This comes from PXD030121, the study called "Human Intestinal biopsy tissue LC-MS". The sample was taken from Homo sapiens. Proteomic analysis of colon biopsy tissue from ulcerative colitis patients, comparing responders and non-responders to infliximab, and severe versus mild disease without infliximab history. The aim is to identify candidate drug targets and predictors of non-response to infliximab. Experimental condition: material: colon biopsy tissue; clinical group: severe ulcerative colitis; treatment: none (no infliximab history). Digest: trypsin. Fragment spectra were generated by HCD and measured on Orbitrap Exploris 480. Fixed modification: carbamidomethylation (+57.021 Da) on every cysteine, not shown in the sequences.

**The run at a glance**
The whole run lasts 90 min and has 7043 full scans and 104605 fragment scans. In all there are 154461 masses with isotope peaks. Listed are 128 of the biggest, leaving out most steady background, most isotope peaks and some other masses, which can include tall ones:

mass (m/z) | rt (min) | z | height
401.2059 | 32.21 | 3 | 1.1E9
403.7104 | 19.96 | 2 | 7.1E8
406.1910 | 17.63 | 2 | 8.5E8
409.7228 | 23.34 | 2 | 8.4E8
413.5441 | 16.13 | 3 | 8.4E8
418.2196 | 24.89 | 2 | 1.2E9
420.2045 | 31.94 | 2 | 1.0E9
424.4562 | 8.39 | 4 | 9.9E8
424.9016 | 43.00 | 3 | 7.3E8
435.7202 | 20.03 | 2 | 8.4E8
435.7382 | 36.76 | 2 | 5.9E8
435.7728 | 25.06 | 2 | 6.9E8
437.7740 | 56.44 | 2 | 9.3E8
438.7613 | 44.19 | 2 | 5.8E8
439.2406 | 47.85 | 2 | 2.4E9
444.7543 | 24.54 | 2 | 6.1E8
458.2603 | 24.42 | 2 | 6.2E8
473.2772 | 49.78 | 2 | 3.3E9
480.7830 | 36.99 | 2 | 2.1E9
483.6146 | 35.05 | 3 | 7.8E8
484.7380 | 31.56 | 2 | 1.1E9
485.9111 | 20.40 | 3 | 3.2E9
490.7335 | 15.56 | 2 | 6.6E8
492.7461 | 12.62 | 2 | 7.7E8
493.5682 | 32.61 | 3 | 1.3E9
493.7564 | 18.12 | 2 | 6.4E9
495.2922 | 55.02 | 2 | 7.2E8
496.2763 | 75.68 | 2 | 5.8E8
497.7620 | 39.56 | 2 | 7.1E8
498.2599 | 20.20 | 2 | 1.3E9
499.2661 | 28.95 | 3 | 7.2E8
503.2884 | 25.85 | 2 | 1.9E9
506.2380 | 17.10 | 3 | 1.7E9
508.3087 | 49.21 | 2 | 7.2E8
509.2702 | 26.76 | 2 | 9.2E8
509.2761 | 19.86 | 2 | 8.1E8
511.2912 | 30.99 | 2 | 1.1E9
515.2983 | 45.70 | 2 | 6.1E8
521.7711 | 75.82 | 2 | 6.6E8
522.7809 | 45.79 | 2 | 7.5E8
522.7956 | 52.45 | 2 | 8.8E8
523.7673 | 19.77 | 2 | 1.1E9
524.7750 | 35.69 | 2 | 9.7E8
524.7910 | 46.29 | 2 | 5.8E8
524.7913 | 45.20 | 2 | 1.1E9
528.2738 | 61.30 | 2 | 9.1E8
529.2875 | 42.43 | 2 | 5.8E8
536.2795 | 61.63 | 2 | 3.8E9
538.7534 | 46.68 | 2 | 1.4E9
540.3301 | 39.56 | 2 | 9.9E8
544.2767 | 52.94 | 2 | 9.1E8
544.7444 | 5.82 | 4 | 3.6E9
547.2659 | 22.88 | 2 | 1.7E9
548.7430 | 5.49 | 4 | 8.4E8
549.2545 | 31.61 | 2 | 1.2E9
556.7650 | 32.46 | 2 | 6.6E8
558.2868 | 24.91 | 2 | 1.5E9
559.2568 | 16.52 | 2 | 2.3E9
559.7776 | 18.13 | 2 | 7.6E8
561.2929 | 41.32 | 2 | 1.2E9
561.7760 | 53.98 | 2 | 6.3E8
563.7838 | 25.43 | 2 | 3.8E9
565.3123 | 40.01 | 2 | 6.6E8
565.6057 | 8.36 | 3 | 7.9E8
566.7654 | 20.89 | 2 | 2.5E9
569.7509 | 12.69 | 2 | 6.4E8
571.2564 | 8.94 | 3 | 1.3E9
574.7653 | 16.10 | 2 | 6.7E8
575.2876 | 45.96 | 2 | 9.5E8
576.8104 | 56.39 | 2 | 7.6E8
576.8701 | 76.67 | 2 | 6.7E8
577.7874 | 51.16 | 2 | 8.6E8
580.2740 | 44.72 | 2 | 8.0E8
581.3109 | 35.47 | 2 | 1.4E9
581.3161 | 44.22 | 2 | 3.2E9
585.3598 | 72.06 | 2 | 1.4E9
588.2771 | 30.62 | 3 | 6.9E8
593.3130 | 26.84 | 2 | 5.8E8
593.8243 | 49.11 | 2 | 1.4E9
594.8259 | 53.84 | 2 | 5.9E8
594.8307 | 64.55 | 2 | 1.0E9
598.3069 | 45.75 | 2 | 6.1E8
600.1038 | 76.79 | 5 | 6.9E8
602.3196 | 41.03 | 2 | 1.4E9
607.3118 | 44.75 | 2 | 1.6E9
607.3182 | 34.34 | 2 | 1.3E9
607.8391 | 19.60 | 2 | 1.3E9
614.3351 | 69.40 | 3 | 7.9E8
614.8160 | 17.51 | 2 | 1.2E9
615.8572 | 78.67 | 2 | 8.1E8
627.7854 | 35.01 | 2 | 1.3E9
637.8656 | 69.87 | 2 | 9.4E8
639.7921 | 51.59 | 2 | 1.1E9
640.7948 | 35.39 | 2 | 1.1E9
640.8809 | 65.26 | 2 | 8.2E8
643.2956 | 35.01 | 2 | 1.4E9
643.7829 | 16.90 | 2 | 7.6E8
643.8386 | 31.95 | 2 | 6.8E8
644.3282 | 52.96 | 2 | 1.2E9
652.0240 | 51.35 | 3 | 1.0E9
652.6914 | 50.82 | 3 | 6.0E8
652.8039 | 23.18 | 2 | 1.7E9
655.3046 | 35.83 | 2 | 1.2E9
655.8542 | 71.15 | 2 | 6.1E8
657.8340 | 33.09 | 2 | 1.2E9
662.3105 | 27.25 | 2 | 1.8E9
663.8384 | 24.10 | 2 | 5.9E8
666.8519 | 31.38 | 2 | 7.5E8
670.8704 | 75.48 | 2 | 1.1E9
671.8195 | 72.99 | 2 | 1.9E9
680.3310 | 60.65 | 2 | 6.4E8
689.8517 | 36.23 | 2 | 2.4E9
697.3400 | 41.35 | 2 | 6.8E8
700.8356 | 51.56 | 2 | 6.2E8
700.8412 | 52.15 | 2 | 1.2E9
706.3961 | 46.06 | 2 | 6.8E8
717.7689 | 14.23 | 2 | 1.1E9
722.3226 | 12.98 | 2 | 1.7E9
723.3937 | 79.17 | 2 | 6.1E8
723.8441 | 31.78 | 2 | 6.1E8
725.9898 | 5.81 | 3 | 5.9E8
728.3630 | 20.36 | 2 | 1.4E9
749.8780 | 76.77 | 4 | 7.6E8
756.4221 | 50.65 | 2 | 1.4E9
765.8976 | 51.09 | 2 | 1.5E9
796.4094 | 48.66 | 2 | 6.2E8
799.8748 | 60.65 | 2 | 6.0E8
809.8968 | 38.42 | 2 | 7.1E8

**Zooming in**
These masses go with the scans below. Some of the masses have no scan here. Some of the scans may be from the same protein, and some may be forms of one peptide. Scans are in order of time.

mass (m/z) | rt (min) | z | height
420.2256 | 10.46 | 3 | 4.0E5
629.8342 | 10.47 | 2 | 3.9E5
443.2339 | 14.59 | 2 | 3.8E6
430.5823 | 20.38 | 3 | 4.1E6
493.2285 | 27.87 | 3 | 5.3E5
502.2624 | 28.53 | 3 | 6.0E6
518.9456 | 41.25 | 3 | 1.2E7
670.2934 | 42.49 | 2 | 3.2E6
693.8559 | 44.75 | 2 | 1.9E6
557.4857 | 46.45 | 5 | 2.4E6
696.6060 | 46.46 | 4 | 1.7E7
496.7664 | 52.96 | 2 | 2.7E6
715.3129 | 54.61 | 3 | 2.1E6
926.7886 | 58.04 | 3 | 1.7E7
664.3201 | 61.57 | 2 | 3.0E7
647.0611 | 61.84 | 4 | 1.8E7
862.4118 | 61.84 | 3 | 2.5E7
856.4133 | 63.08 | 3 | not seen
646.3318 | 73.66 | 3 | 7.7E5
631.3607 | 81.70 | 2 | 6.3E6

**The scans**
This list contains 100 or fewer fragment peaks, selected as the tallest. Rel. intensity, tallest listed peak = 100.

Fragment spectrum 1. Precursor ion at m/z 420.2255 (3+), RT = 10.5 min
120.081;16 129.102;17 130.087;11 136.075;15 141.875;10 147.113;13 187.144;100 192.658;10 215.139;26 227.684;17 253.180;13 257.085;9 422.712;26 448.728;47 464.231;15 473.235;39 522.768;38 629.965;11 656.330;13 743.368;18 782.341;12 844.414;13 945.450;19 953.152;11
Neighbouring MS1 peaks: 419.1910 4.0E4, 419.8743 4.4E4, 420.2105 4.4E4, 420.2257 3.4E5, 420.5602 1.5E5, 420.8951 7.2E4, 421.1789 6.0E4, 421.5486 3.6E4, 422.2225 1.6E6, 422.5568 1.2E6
Fragment matches: y1 = 147.113, y6 = 656.330, y7 = 743.368, y8 = 844.414, y8²⁺ = 422.712, y9 = 945.450, y9²⁺ = 473.235, y10²⁺ = 522.768, b2 = 215.139, y1-H2O = 129.102, y1-NH3 = 130.087, y9-H2O²⁺ = 464.231, a2 = 187.144
Candidates:
* TLVTTSHDASVK | confident, 99%

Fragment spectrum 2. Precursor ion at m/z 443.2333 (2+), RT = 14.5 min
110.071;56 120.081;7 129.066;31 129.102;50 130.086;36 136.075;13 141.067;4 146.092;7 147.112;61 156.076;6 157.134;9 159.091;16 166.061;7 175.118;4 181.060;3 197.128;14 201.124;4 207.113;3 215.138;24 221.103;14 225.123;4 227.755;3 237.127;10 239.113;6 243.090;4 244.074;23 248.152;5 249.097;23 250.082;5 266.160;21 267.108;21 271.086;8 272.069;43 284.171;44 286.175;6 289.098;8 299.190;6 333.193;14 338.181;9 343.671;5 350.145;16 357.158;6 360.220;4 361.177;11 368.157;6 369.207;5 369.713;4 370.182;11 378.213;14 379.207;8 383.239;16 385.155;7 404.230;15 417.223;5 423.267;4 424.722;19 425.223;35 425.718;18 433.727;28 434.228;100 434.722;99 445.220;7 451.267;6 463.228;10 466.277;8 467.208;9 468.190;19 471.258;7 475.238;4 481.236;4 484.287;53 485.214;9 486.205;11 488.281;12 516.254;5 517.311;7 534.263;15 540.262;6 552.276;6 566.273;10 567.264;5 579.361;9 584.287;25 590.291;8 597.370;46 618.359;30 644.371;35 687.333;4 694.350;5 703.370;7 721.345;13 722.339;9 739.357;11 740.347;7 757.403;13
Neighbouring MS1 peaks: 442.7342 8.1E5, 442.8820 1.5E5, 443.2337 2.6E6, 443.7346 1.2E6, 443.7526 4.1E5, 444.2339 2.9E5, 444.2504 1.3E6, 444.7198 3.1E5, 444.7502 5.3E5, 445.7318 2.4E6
Fragment matches: y1 = 147.112, y2 = 284.171, y3 = 383.239, y4 = 484.287, y5 = 597.370, y5²⁺ = 299.190, y6 = 757.403, y6²⁺ = 379.207, b2 = 289.098, b6 = 739.357, b6²⁺ = 370.182, y1-H2O = 129.102, y1-NH3 = 130.086, y2-H2O = 266.160, y4-H2O = 466.277, y5-H2O = 579.361, b2-H2O = 271.086, b2-NH3 = 272.069, b3-NH3 = 385.155, b4-H2O = 485.214, b4-NH3 = 486.205, b5-H2O = 584.287, b6-H2O = 721.345, b6-NH3 = 722.339, b6-H2O²⁺ = 361.177, p-H2O²⁺ = 434.228, p-NH3²⁺ = 434.722, internal-LT-H2O = 197.128, internal-TV = 201.124, internal-LT = 215.138, internal-TVH = 338.181, internal-LTVH = 451.267, immonium H = 110.071
Candidates:
* QCLTVHK | confident, 99%

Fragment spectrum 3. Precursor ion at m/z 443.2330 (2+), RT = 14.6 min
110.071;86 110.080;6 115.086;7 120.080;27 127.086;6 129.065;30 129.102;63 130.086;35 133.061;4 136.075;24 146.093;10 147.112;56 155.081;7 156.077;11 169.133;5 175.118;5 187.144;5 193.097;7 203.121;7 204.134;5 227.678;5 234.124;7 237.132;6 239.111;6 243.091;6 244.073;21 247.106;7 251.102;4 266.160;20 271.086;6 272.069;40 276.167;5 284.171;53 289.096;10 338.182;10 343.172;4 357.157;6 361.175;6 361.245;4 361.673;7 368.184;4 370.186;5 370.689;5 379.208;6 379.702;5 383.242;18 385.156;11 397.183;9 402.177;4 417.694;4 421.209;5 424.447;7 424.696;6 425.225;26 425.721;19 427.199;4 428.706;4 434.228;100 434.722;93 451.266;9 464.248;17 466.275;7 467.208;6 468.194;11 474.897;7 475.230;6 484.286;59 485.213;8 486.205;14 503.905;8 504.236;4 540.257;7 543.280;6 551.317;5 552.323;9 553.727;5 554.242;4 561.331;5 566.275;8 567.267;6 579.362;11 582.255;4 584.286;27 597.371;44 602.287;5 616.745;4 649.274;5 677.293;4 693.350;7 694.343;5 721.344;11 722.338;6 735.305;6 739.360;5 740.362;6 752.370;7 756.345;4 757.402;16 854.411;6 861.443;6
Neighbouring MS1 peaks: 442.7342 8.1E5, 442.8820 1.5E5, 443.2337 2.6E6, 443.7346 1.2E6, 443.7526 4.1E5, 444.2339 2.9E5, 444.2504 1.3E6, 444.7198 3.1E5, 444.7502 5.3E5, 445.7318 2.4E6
The same precursor as scan 2 and at about the same time. Recurring here: that scan's b6²⁺, y1, y2, y3, y4, y5, y6 and y6²⁺.
Fragment matches: y1 = 147.112, y2 = 284.171, y3 = 383.242, y4 = 484.286, y5 = 597.371, y6 = 757.402, y6²⁺ = 379.208, b2 = 289.096, b3 = 402.177, b5 = 602.287, b6 = 739.360, b6²⁺ = 370.186, y1-H2O = 129.102, y1-NH3 = 130.086, y2-H2O = 266.160, y4-H2O = 466.275, y5-H2O = 579.362, y6-NH3 = 740.362, y6-NH3²⁺ = 370.689, b2-H2O = 271.086, b2-NH3 = 272.069, b3-NH3 = 385.156, b4-H2O = 485.213, b4-NH3 = 486.205, b5-H2O = 584.286, b6-H2O = 721.344, b6-NH3 = 722.338, b6-H2O²⁺ = 361.175, b6-NH3²⁺ = 361.673, p-H2O²⁺ = 434.228, p-NH3²⁺ = 434.722, internal-VH = 237.132, internal-TVH = 338.182, internal-LTVH = 451.266, immonium H = 110.071
Candidates:
* QCLTVHK | confident, 99%

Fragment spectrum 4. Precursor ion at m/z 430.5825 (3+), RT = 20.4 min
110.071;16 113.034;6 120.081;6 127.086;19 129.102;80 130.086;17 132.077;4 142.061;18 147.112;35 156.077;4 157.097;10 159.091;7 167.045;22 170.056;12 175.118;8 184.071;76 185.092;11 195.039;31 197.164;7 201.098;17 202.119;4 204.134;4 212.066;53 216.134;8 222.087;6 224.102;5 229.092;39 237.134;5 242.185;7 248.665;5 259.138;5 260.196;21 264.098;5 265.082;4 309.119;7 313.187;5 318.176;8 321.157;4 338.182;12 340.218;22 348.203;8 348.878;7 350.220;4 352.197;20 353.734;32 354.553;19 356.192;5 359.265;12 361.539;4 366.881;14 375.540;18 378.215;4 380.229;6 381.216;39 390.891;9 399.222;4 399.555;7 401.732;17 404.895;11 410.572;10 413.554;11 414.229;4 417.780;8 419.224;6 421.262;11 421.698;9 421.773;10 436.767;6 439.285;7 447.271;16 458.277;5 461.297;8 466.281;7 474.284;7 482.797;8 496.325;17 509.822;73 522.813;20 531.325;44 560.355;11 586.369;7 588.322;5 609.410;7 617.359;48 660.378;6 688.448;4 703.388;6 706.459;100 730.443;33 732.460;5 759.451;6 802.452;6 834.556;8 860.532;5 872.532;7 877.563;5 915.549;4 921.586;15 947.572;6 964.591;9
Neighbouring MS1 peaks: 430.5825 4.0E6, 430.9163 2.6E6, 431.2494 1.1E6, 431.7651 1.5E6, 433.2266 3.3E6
Fragment matches: y1 = 147.112, y2 = 260.196, y3 = 359.265, y4 = 496.325, y4²⁺ = 248.665, y5 = 609.410, y6 = 706.459, y6²⁺ = 353.734, y7 = 877.563, y7²⁺ = 439.285, y8 = 964.591, y8²⁺ = 482.797, y9²⁺ = 531.325, y9³⁺ = 354.553, b2 = 229.092, y1-H2O = 129.102, y1-NH3 = 130.086, y2-H2O = 242.185, y7-NH3 = 860.532, y8-NH3 = 947.572, y8-NH3²⁺ = 474.284, y9-NH3²⁺ = 522.813, b2-NH3 = 212.066, b3-NH3 = 309.119, a2 = 201.098, internal-PSK(carb)-H2O = 338.182, internal-PLH = 348.203, internal-LHV = 350.220, internal-PSK(carb) = 356.192, internal-PLHV = 447.271, internal-PLHVI = 560.355, internal-PSK(carb)PLH = 703.388, immonium H = 110.071
Candidates:
* NNPSK(carb)PLHVIK | fairly confident, 85%

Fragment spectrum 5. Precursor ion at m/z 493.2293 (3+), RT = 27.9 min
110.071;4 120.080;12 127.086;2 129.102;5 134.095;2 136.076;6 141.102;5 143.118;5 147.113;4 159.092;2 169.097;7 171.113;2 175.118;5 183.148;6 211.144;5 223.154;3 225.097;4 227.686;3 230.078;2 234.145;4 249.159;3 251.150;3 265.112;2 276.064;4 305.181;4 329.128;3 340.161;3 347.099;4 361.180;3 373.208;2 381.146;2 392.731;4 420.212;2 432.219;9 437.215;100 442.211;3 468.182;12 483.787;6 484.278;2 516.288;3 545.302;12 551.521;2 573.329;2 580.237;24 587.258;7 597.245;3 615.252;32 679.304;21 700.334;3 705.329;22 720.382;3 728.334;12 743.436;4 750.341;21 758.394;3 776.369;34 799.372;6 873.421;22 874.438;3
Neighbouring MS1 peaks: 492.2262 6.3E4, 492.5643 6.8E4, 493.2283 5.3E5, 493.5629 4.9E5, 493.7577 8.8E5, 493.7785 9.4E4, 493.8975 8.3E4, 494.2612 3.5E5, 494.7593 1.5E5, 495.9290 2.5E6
Fragment matches: y1 = 147.113, y2 = 234.145, y3 = 305.181, y4 = 420.212, y5 = 580.237, y6 = 679.304, y6²⁺ = 340.161, y7 = 750.341, y8²⁺ = 432.219, b2 = 225.097, b5 = 468.182, b6 = 615.252, b7 = 728.334, b8 = 799.372, b11²⁺ = 587.258, y1-H2O = 129.102, b6-H2O = 597.245, internal-CDA = 347.099, immonium H = 110.071, immonium F = 120.080
Candidates:
* SHDGAFLAVCDASK | confident, 99%

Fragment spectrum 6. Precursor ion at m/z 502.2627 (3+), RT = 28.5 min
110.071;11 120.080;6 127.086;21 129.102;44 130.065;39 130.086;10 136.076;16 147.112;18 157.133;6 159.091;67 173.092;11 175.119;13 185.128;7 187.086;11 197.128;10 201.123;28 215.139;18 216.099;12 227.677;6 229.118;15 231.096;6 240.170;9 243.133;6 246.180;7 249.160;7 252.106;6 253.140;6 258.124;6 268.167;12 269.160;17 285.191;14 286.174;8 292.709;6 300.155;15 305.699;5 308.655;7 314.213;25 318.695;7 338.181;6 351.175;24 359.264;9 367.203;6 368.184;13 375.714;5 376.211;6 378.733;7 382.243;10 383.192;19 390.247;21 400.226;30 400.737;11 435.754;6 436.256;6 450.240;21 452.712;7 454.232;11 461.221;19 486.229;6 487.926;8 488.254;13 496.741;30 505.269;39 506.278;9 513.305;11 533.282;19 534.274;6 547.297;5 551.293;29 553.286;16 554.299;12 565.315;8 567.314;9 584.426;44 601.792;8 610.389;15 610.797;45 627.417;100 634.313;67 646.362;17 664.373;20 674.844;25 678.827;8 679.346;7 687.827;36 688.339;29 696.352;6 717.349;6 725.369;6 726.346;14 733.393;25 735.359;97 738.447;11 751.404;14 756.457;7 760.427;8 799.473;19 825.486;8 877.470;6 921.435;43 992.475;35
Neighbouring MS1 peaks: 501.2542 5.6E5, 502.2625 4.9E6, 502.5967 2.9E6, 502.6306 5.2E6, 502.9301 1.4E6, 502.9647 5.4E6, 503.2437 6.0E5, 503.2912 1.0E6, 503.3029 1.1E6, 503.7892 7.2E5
Fragment matches: y1 = 175.119, y3 = 390.247, y4 = 505.269, y4²⁺ = 253.140, y5 = 634.313, y6 = 735.359, y6²⁺ = 368.184, y7 = 921.435, y7²⁺ = 461.221, y8 = 992.475, y8²⁺ = 496.741, y9²⁺ = 553.286, y10²⁺ = 610.797, y11²⁺ = 696.352, b2 = 285.191, b3 = 400.226, b4 = 513.305, b10²⁺ = 601.792, y4-NH3 = 488.254, y5-H2O²⁺ = 308.655, y6-H2O = 717.349, y7-NH3²⁺ = 452.712, y11-NH3²⁺ = 687.827, b2-NH3 = 268.167, b3-NH3 = 383.192, b5-NH3 = 567.314, internal-IA-CO = 157.133, internal-IA = 185.128, internal-DI-CO = 201.123, internal-DI = 229.118, internal-TE = 231.096, internal-AW = 258.124, internal-DIA = 300.155, immonium W = 159.091
Candidates:
* IK(carb)DIAWTEDSKR | leaning, 80%
* (carb)-IKDIAWTEDSKR | doubtful, 10%
The doubt is over which residue is modified.

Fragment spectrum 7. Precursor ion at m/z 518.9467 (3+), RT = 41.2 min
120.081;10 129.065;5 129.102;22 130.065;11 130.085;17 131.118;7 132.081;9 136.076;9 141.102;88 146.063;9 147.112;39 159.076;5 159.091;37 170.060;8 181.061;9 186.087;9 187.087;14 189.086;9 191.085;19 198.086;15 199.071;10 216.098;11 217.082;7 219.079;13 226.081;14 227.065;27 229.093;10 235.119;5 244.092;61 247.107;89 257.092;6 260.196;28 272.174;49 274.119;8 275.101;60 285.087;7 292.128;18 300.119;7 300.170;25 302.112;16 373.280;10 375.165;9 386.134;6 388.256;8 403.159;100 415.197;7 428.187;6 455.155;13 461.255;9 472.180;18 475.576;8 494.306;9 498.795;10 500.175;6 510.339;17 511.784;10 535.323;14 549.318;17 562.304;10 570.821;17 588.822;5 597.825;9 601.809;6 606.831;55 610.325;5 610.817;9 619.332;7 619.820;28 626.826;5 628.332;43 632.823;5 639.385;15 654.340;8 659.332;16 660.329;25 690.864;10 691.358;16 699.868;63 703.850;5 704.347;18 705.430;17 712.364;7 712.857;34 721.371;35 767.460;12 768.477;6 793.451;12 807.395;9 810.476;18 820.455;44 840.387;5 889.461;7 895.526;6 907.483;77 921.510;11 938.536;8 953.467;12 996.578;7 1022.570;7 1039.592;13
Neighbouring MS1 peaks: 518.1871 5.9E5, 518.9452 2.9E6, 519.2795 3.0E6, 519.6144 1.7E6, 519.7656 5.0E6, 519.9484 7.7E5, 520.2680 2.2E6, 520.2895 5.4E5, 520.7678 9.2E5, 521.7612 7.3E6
Fragment matches: y1 = 147.112, y2 = 260.196, y3 = 373.280, y4 = 510.339, y5 = 639.385, y6 = 810.476, y7 = 938.536, y8 = 1039.592, y9²⁺ = 570.821, y10²⁺ = 628.332, y11²⁺ = 721.371, b2 = 300.170, b3 = 415.197, y1-H2O = 129.102, y1-NH3 = 130.085, y6-NH3 = 793.451, y7-NH3 = 921.510, y7-NH3²⁺ = 461.255, y8-NH3 = 1022.570, y8-NH3²⁺ = 511.784, y9-NH3²⁺ = 562.304, y10-H2O²⁺ = 619.332, y10-NH3²⁺ = 619.820, y11-H2O²⁺ = 712.364, y11-NH3²⁺ = 712.857, a2 = 272.174, internal-WDT = 403.159, immonium W = 159.091
Candidates:
* IWDTTQK(carb)EHLLK | fairly confident, 90%

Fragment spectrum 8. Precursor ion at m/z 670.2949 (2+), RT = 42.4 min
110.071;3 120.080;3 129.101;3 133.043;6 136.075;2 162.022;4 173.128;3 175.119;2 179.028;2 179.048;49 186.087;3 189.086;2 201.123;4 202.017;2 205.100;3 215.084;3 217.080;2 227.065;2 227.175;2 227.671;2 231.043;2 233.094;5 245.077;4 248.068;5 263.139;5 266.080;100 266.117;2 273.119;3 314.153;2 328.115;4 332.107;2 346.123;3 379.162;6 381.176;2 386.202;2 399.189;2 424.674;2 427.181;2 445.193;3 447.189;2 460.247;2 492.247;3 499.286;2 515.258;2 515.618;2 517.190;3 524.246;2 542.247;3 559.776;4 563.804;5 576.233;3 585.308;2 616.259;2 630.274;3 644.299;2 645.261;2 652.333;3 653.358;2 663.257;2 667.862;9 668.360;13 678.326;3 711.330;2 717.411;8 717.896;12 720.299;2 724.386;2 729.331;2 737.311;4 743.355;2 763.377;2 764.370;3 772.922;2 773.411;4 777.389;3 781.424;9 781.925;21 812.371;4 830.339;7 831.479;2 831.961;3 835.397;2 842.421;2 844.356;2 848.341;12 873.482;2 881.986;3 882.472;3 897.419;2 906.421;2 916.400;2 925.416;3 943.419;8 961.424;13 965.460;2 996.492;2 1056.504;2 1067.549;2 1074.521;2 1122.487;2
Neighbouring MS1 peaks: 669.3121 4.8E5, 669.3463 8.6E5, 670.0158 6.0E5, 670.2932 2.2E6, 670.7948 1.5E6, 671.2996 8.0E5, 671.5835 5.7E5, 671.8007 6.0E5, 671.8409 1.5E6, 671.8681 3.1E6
Fragment matches: y1 = 179.048, y2 = 266.080, y3 = 379.162, y4 = 492.247, b2 = 233.094, b4 = 447.189, b5 = 576.233, b6 = 663.257, b8 = 848.341, b9 = 961.424, b10 = 1074.521, y2-H2O = 248.068, b2-H2O = 215.084, b3-H2O = 314.153, b6-H2O = 645.261, b8-H2O = 830.339, b9-H2O = 943.419, b10-H2O = 1056.504, a2 = 205.100, internal-TV-CO = 173.128, internal-GQ = 186.087, internal-ES-CO = 189.086, internal-TV = 201.123, internal-ES = 217.080, internal-DE-H2O = 227.065, internal-LI = 227.175, internal-DE = 245.077, internal-SGQ = 273.119, internal-DES = 332.107, internal-SGQL = 386.202, internal-TVDE = 445.193, immonium C(cam) = 133.043
Candidates:
* MTVDESGQLISC | confident, 99%

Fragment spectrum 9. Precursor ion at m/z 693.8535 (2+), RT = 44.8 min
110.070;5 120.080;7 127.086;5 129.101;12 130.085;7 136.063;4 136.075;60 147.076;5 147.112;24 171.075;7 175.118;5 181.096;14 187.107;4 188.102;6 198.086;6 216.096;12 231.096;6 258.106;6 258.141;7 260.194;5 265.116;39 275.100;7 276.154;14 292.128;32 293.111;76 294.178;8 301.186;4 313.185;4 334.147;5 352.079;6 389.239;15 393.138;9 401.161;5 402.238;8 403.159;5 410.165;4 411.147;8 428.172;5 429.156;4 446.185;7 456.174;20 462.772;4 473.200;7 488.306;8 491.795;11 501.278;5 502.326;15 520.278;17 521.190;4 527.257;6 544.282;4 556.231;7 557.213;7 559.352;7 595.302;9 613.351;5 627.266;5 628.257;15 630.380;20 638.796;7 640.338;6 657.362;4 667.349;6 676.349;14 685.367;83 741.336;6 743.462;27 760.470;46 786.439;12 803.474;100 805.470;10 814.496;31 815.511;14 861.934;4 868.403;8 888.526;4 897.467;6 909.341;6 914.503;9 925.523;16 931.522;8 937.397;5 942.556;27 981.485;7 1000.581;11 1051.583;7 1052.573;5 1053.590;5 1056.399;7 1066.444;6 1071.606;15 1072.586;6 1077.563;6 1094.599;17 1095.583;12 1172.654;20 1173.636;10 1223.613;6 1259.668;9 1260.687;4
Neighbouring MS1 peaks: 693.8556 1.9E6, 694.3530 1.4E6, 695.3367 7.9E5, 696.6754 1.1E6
Fragment matches: y1 = 147.112, y2 = 260.194, y4 = 488.306, y5 = 559.352, y7 = 803.474, y7²⁺ = 402.238, y8 = 931.522, y9 = 1094.599, y10 = 1223.613, b2 = 293.111, b3 = 456.174, y1-H2O = 129.101, y1-NH3 = 130.085, y7-NH3 = 786.439, y8-NH3 = 914.503, y9-NH3 = 1077.563, b2-H2O = 275.100, a2 = 265.116, a3 = 428.172, internal-PFAGK(carb) = 544.282, internal-PFAGK(carb)I = 657.362, immonium F = 120.080, immonium Y = 136.075
Candidates:
* YEYQPFAGK(carb)IK | fairly confident, 90%

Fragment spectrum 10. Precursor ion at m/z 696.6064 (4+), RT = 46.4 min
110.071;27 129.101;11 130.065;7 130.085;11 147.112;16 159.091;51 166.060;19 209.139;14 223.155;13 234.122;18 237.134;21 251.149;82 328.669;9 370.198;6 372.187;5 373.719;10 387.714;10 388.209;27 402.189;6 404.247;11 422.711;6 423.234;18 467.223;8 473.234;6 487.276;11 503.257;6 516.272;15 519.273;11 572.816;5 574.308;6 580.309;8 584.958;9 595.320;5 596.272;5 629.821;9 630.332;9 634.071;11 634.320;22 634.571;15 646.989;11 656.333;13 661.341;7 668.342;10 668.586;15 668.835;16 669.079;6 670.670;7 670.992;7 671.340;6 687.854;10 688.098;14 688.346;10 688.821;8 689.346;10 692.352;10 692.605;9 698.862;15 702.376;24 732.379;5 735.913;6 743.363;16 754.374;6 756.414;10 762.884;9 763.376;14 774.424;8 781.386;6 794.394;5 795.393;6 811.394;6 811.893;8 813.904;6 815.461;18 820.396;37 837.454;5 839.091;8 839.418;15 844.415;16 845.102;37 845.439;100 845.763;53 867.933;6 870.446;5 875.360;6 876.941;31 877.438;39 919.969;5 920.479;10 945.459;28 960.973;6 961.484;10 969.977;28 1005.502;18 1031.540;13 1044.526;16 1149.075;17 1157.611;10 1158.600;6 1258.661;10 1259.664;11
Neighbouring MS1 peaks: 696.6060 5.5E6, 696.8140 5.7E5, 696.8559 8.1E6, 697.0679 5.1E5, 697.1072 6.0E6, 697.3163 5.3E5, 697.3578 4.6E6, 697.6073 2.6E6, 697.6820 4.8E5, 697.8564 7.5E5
Compared with scan 1, the neutral mass is about 1524.74 Da heavier. Recurring here: scan 1's y1, y6, y7, y8, y8²⁺, y9 and y9²⁺.
Fragment matches: y1 = 147.112, y4 = 404.247, y5 = 519.273, y6 = 656.333, y6²⁺ = 328.669, y7 = 743.363, y7²⁺ = 372.187, y8 = 844.415, y8²⁺ = 422.711, y9 = 945.459, y9²⁺ = 473.234, y10 = 1044.526, y11 = 1157.611, y12 = 1258.661, y14²⁺ = 762.884, y15²⁺ = 820.396, y16²⁺ = 876.941, y16³⁺ = 584.958, y17²⁺ = 969.977, y17³⁺ = 646.989, y18²⁺ = 1005.502, y18³⁺ = 670.670, y21²⁺ = 1149.075, y23³⁺ = 845.102, y23⁴⁺ = 634.071, b2 = 251.149, b3 = 388.209, b4 = 487.276, b5 = 574.308, b6 = 661.341, b7 = 774.424, b7²⁺ = 387.714, b8²⁺ = 423.234, b9 = 1031.540, b9²⁺ = 516.272, b10²⁺ = 572.816, b11 = 1259.664, b11²⁺ = 630.332, b13²⁺ = 763.376, b14²⁺ = 813.904, b15²⁺ = 870.446, b16²⁺ = 919.969, y1-H2O = 129.101, y1-NH3 = 130.085, y15-H2O²⁺ = 811.394, y15-NH3²⁺ = 811.893, y16-H2O²⁺ = 867.933, y17-H2O²⁺ = 960.973, b3-H2O = 370.198, b7-H2O = 756.414, b13-H2O²⁺ = 754.374, b17-H2O²⁺ = 961.484, a2 = 223.155, p-NH3⁴⁺ = 692.352, internal-HV-CO = 209.139, internal-HV = 237.134, immonium H = 110.071, immonium W = 159.091, y23⁴⁺ isotope = 634.320, y23⁴⁺ 2nd isotope = 634.571, p-NH3⁴⁺ isotope = 692.605, y23³⁺ isotope = 845.439, y16²⁺ isotope = 877.438, b16²⁺ isotope = 920.479
Candidates:
* LHHVSSLAWLDEHTLVTTSHDASVK | confident, 99%

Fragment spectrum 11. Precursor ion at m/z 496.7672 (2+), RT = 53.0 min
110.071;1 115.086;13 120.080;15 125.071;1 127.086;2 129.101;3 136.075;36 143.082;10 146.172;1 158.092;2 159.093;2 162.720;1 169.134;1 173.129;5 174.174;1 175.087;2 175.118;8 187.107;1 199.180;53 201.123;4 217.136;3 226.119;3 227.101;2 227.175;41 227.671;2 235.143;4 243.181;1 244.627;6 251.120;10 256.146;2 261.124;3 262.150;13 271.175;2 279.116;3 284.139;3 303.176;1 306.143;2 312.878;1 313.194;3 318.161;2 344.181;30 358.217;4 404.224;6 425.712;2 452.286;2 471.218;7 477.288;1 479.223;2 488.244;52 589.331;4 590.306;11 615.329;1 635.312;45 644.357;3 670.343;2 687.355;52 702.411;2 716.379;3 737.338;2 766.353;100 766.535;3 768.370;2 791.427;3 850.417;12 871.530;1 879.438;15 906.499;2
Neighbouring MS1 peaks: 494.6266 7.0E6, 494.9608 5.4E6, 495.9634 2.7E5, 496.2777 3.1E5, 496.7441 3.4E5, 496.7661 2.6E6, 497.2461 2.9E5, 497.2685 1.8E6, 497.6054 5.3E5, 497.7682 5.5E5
Fragment matches: y1 = 175.118, y2 = 262.150, y4 = 488.244, y4²⁺ = 244.627, y5 = 635.312, y5²⁺ = 318.161, y6 = 766.353, y7 = 879.438, b2 = 227.175, b3 = 358.217, y1-NH3 = 158.092, y4-NH3 = 471.218, a2 = 199.180, internal-PE = 227.101, internal-MF-CO = 251.120, internal-MF = 279.116, immonium F = 120.080
Candidates:
* LLMFPESR | confident, 99%

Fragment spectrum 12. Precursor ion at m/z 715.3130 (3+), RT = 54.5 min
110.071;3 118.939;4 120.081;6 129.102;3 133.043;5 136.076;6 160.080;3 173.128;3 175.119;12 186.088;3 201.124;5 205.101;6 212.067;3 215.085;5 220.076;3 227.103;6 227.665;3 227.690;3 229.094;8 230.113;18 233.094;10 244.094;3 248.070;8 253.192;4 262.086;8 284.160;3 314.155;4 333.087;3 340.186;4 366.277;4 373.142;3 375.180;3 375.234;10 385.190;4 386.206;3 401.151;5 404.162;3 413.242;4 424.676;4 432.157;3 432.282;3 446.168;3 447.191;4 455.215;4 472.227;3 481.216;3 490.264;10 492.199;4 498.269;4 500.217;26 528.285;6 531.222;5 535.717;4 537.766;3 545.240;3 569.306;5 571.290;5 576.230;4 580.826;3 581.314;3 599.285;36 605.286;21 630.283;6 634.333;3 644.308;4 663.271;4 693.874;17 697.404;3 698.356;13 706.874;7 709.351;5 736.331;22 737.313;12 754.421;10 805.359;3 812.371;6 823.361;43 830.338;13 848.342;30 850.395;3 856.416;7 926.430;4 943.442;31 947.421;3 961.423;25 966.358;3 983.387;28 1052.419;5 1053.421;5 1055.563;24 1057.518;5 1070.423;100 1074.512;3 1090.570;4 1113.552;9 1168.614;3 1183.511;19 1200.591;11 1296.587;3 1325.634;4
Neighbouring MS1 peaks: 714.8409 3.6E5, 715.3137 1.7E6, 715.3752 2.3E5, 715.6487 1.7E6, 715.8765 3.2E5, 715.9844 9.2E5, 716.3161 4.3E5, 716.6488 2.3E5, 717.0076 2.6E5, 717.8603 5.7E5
Compared with scan 8, the neutral mass is about 804.34 Da heavier. Shared peaks include that scan's b2, b4, b5, b6, b8, b9 and b10. Shifted by that mass: that scan's y1 to 983.387 (y8 here), y2 to 1070.423 (y9 here), y3 to 1183.511 (y10 here), y4 to 1296.587 (y11 here).
Fragment matches: y1 = 175.119, y3 = 375.234, y4 = 490.264, y5 = 605.286, y6 = 736.331, y7 = 823.361, y8 = 983.387, y8²⁺ = 492.199, y9 = 1070.423, y9²⁺ = 535.717, y10 = 1183.511, y11 = 1296.587, b2 = 233.094, b4 = 447.191, b5 = 576.230, b6 = 663.271, b8 = 848.342, b9 = 961.423, b10 = 1074.512, y7-H2O = 805.359, y8-NH3 = 966.358, y9-H2O = 1052.419, y17-H2O²⁺ = 947.421, b2-H2O = 215.085, b3-H2O = 314.155, b8-H2O = 830.338, a2 = 205.101, internal-TV-CO = 173.128, internal-GQ = 186.088, internal-TV = 201.124, internal-SC-CO = 220.076, internal-SC = 248.070, internal-SGQL = 386.206, immonium C(cam) = 133.043, y9-H2O isotope = 1053.421
Candidates:
* MTVDESGQLISCSMDDTVR | confident, 99%

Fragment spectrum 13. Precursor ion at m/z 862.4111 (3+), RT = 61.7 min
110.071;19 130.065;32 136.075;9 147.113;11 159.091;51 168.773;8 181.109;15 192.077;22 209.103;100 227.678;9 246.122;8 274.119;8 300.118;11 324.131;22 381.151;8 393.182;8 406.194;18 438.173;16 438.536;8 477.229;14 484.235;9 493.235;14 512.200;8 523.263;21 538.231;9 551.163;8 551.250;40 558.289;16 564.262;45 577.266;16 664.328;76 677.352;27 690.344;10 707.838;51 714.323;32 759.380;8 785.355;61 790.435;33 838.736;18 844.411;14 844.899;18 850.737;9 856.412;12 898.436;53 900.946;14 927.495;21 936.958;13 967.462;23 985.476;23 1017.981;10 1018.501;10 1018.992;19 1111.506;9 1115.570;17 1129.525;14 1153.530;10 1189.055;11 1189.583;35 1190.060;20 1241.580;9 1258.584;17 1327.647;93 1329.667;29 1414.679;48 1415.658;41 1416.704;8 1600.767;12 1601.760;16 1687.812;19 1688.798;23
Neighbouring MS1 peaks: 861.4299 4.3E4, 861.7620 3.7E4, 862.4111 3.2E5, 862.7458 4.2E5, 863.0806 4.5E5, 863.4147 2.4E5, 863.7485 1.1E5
Fragment matches: y1 = 147.113, y4 = 406.194, y5 = 477.229, y6 = 564.262, y7 = 677.352, y8 = 790.435, y9 = 927.495, y11 = 1115.570, y11²⁺ = 558.289, y13 = 1327.647, y13²⁺ = 664.328, y14 = 1414.679, y14²⁺ = 707.838, y15 = 1600.767, y16 = 1687.812, y16²⁺ = 844.411, y17²⁺ = 900.946, y19²⁺ = 1017.981, y23²⁺ = 1189.055, y24³⁺ = 838.736, b2 = 209.103, b3 = 324.131, b4 = 381.151, b5 = 438.173, b6 = 551.250, b7 = 714.323, b8 = 785.355, b8²⁺ = 393.182, b9 = 898.436, b10 = 985.476, b10²⁺ = 493.235, b12 = 1258.584, y6-NH3²⁺ = 274.119, b10-H2O = 967.462, b10-H2O²⁺ = 484.235, b11-H2O = 1153.530, b11-H2O²⁺ = 577.266, a2 = 181.109, a6 = 523.263, p-H2O³⁺ = 856.412, internal-SPD = 300.118, immonium H = 110.071, immonium Y = 136.075, immonium W = 159.091, y15 isotope = 1601.760
Candidates:
* AHDGGIYAISWSPDSTHLLSASGDK | confident, 99%

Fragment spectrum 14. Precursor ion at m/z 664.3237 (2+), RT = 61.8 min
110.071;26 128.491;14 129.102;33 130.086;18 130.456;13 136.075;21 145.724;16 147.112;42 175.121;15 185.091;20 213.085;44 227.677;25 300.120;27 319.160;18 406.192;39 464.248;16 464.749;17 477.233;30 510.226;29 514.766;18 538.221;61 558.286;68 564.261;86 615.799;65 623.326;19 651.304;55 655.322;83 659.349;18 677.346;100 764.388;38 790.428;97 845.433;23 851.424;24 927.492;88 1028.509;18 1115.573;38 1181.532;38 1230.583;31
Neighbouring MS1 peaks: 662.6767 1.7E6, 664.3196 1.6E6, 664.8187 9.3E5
Compared with scan 13, this peptide measures about 1257.58 Da lighter. Recurring here: that scan's y4, y5, y6, y7, y8, y9, y11 and y11²⁺.
Fragment matches: y1 = 147.112, y3 = 319.160, y4 = 406.192, y5 = 477.233, y6 = 564.261, y7 = 677.346, y8 = 790.428, y9 = 927.492, y9²⁺ = 464.248, y10²⁺ = 514.766, y11 = 1115.573, y11²⁺ = 558.286, y12 = 1230.583, y12²⁺ = 615.799, b2 = 213.085, b3 = 300.120, b5 = 538.221, b6 = 651.304, b7 = 764.388, b8 = 851.424, b12 = 1181.532, y1-H2O = 129.102, y1-NH3 = 130.086, y7-H2O = 659.349, a2 = 185.091, a5 = 510.226, p-H2O²⁺ = 655.322, immonium H = 110.071, y9²⁺ isotope = 464.749
Candidates:
* PDSTHLLSASGDK | confident, 99%

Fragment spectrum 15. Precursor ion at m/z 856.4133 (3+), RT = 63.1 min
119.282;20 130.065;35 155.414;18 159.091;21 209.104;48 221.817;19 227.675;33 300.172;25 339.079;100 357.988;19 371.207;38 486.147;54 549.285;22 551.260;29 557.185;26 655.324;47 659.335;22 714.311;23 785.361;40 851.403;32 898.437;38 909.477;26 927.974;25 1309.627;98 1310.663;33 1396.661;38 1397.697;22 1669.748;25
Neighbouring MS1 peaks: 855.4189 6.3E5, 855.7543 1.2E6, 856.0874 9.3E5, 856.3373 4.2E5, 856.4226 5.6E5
Fragment matches: y7 = 659.335, y9 = 909.477, y11²⁺ = 549.285, y13 = 1309.627, y13²⁺ = 655.324, y14 = 1396.661, y16 = 1669.748, b2 = 209.104, b6 = 551.260, b7 = 714.311, b8 = 785.361, b9 = 898.437, immonium W = 159.091
Candidates:
* AHDGGIYAISWSPDSTHLLSASGD(-h2o)K | doubtful, 15%
* AHDGGIYAISWSPDSTHLLSAS(-h2o)GDK | doubtful, 10%
* AHDGGIYAISWSPDSTHLLS(-h2o)ASGDK | doubtful, 10%
The doubt is over which residue is modified.

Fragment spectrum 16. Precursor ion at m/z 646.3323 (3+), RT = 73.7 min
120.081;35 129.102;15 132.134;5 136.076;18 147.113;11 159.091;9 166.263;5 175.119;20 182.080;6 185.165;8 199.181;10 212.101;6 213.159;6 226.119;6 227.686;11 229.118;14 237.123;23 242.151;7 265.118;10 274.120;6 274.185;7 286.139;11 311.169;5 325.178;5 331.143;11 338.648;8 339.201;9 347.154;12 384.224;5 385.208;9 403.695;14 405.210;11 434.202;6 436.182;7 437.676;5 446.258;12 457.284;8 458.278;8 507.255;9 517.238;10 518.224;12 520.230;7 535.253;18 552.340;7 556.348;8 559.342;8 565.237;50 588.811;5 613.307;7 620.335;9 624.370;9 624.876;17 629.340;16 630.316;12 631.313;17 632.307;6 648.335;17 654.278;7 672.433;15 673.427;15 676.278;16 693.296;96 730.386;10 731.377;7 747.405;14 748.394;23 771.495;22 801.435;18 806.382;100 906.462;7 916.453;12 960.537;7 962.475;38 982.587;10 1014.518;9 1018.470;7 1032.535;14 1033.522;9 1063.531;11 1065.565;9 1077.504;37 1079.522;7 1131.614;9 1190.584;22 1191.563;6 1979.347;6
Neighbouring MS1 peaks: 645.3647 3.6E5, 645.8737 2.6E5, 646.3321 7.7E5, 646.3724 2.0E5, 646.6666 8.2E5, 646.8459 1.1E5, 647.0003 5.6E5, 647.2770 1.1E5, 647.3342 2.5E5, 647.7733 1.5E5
Fragment matches: y1 = 175.119, y3 = 405.210, y4 = 565.237, y5 = 693.296, y5²⁺ = 347.154, y6 = 806.382, y6²⁺ = 403.695, y8 = 962.475, y9 = 1077.504, y10 = 1190.584, b2 = 265.118, b4 = 436.182, b5 = 535.253, b6 = 648.335, b7 = 747.405, b10 = 1032.535, b11 = 1131.614, y4-H2O²⁺ = 274.120, y5-NH3 = 676.278, b5-H2O = 517.238, b5-NH3 = 518.224, b6-H2O = 630.316, b6-NH3 = 631.313, b7-NH3 = 730.386, b10-H2O = 1014.518, a2 = 237.123, a5 = 507.255, internal-VL-CO = 185.165, internal-VL = 213.159, internal-LD = 229.118, internal-IQ = 242.151, internal-LDG = 286.139, internal-GNVL = 384.224, internal-VLDG = 385.208, internal-YGNV = 434.202, immonium Y = 136.076
Candidates:
* TYGNVLVLDGVIQCTER | confident, 99%

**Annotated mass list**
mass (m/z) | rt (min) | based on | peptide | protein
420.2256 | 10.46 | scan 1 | TLVTTSHDASVK | WDR1
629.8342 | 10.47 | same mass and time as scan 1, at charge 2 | TLVTTSHDASVK | WDR1
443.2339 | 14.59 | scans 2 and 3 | QCLTVHK | WDR1
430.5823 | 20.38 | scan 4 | NNPSK(carb)PLHVIK | WDR1
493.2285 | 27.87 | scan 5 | SHDGAFLAVCDASK | WDR1
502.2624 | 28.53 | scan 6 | IK(carb)DIAWTEDSKR (site uncertain) | WDR1
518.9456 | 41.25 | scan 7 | IWDTTQK(carb)EHLLK | WDR1
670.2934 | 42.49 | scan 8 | MTVDESGQLISC | WDR1
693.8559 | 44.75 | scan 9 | YEYQPFAGK(carb)IK | WDR1
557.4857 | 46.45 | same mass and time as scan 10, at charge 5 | LHHVSSLAWLDEHTLVTTSHDASVK | WDR1
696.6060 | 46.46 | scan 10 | LHHVSSLAWLDEHTLVTTSHDASVK | WDR1
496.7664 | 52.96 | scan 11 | LLMFPESR | EXOC8
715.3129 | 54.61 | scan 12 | MTVDESGQLISCSMDDTVR | WDR1
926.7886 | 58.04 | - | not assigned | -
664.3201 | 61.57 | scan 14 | PDSTHLLSASGDK | WDR1
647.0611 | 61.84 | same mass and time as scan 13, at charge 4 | AHDGGIYAISWSPDSTHLLSASGDK | WDR1
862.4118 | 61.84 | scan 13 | AHDGGIYAISWSPDSTHLLSASGDK | WDR1
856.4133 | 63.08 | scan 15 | AHDGGIYAISWSPDSTHLLSASGD(-h2o)K (only a guess) | WDR1, if the peptide is right
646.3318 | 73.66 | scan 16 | TYGNVLVLDGVIQCTER | SRM
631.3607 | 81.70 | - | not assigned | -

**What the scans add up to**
- Scans 1, 2, 3, 4, 5, 6, 7, 8, 9, 10, 12, 13 and 14: 12 peptides of WD repeat-containing protein 1 (WDR1, O75083). These scans cover residues 84-116, 232-256, 307-317, 324-330, 371-389, 498-511 and 576-600 of its 606 residues. Scan 15 may belong here too.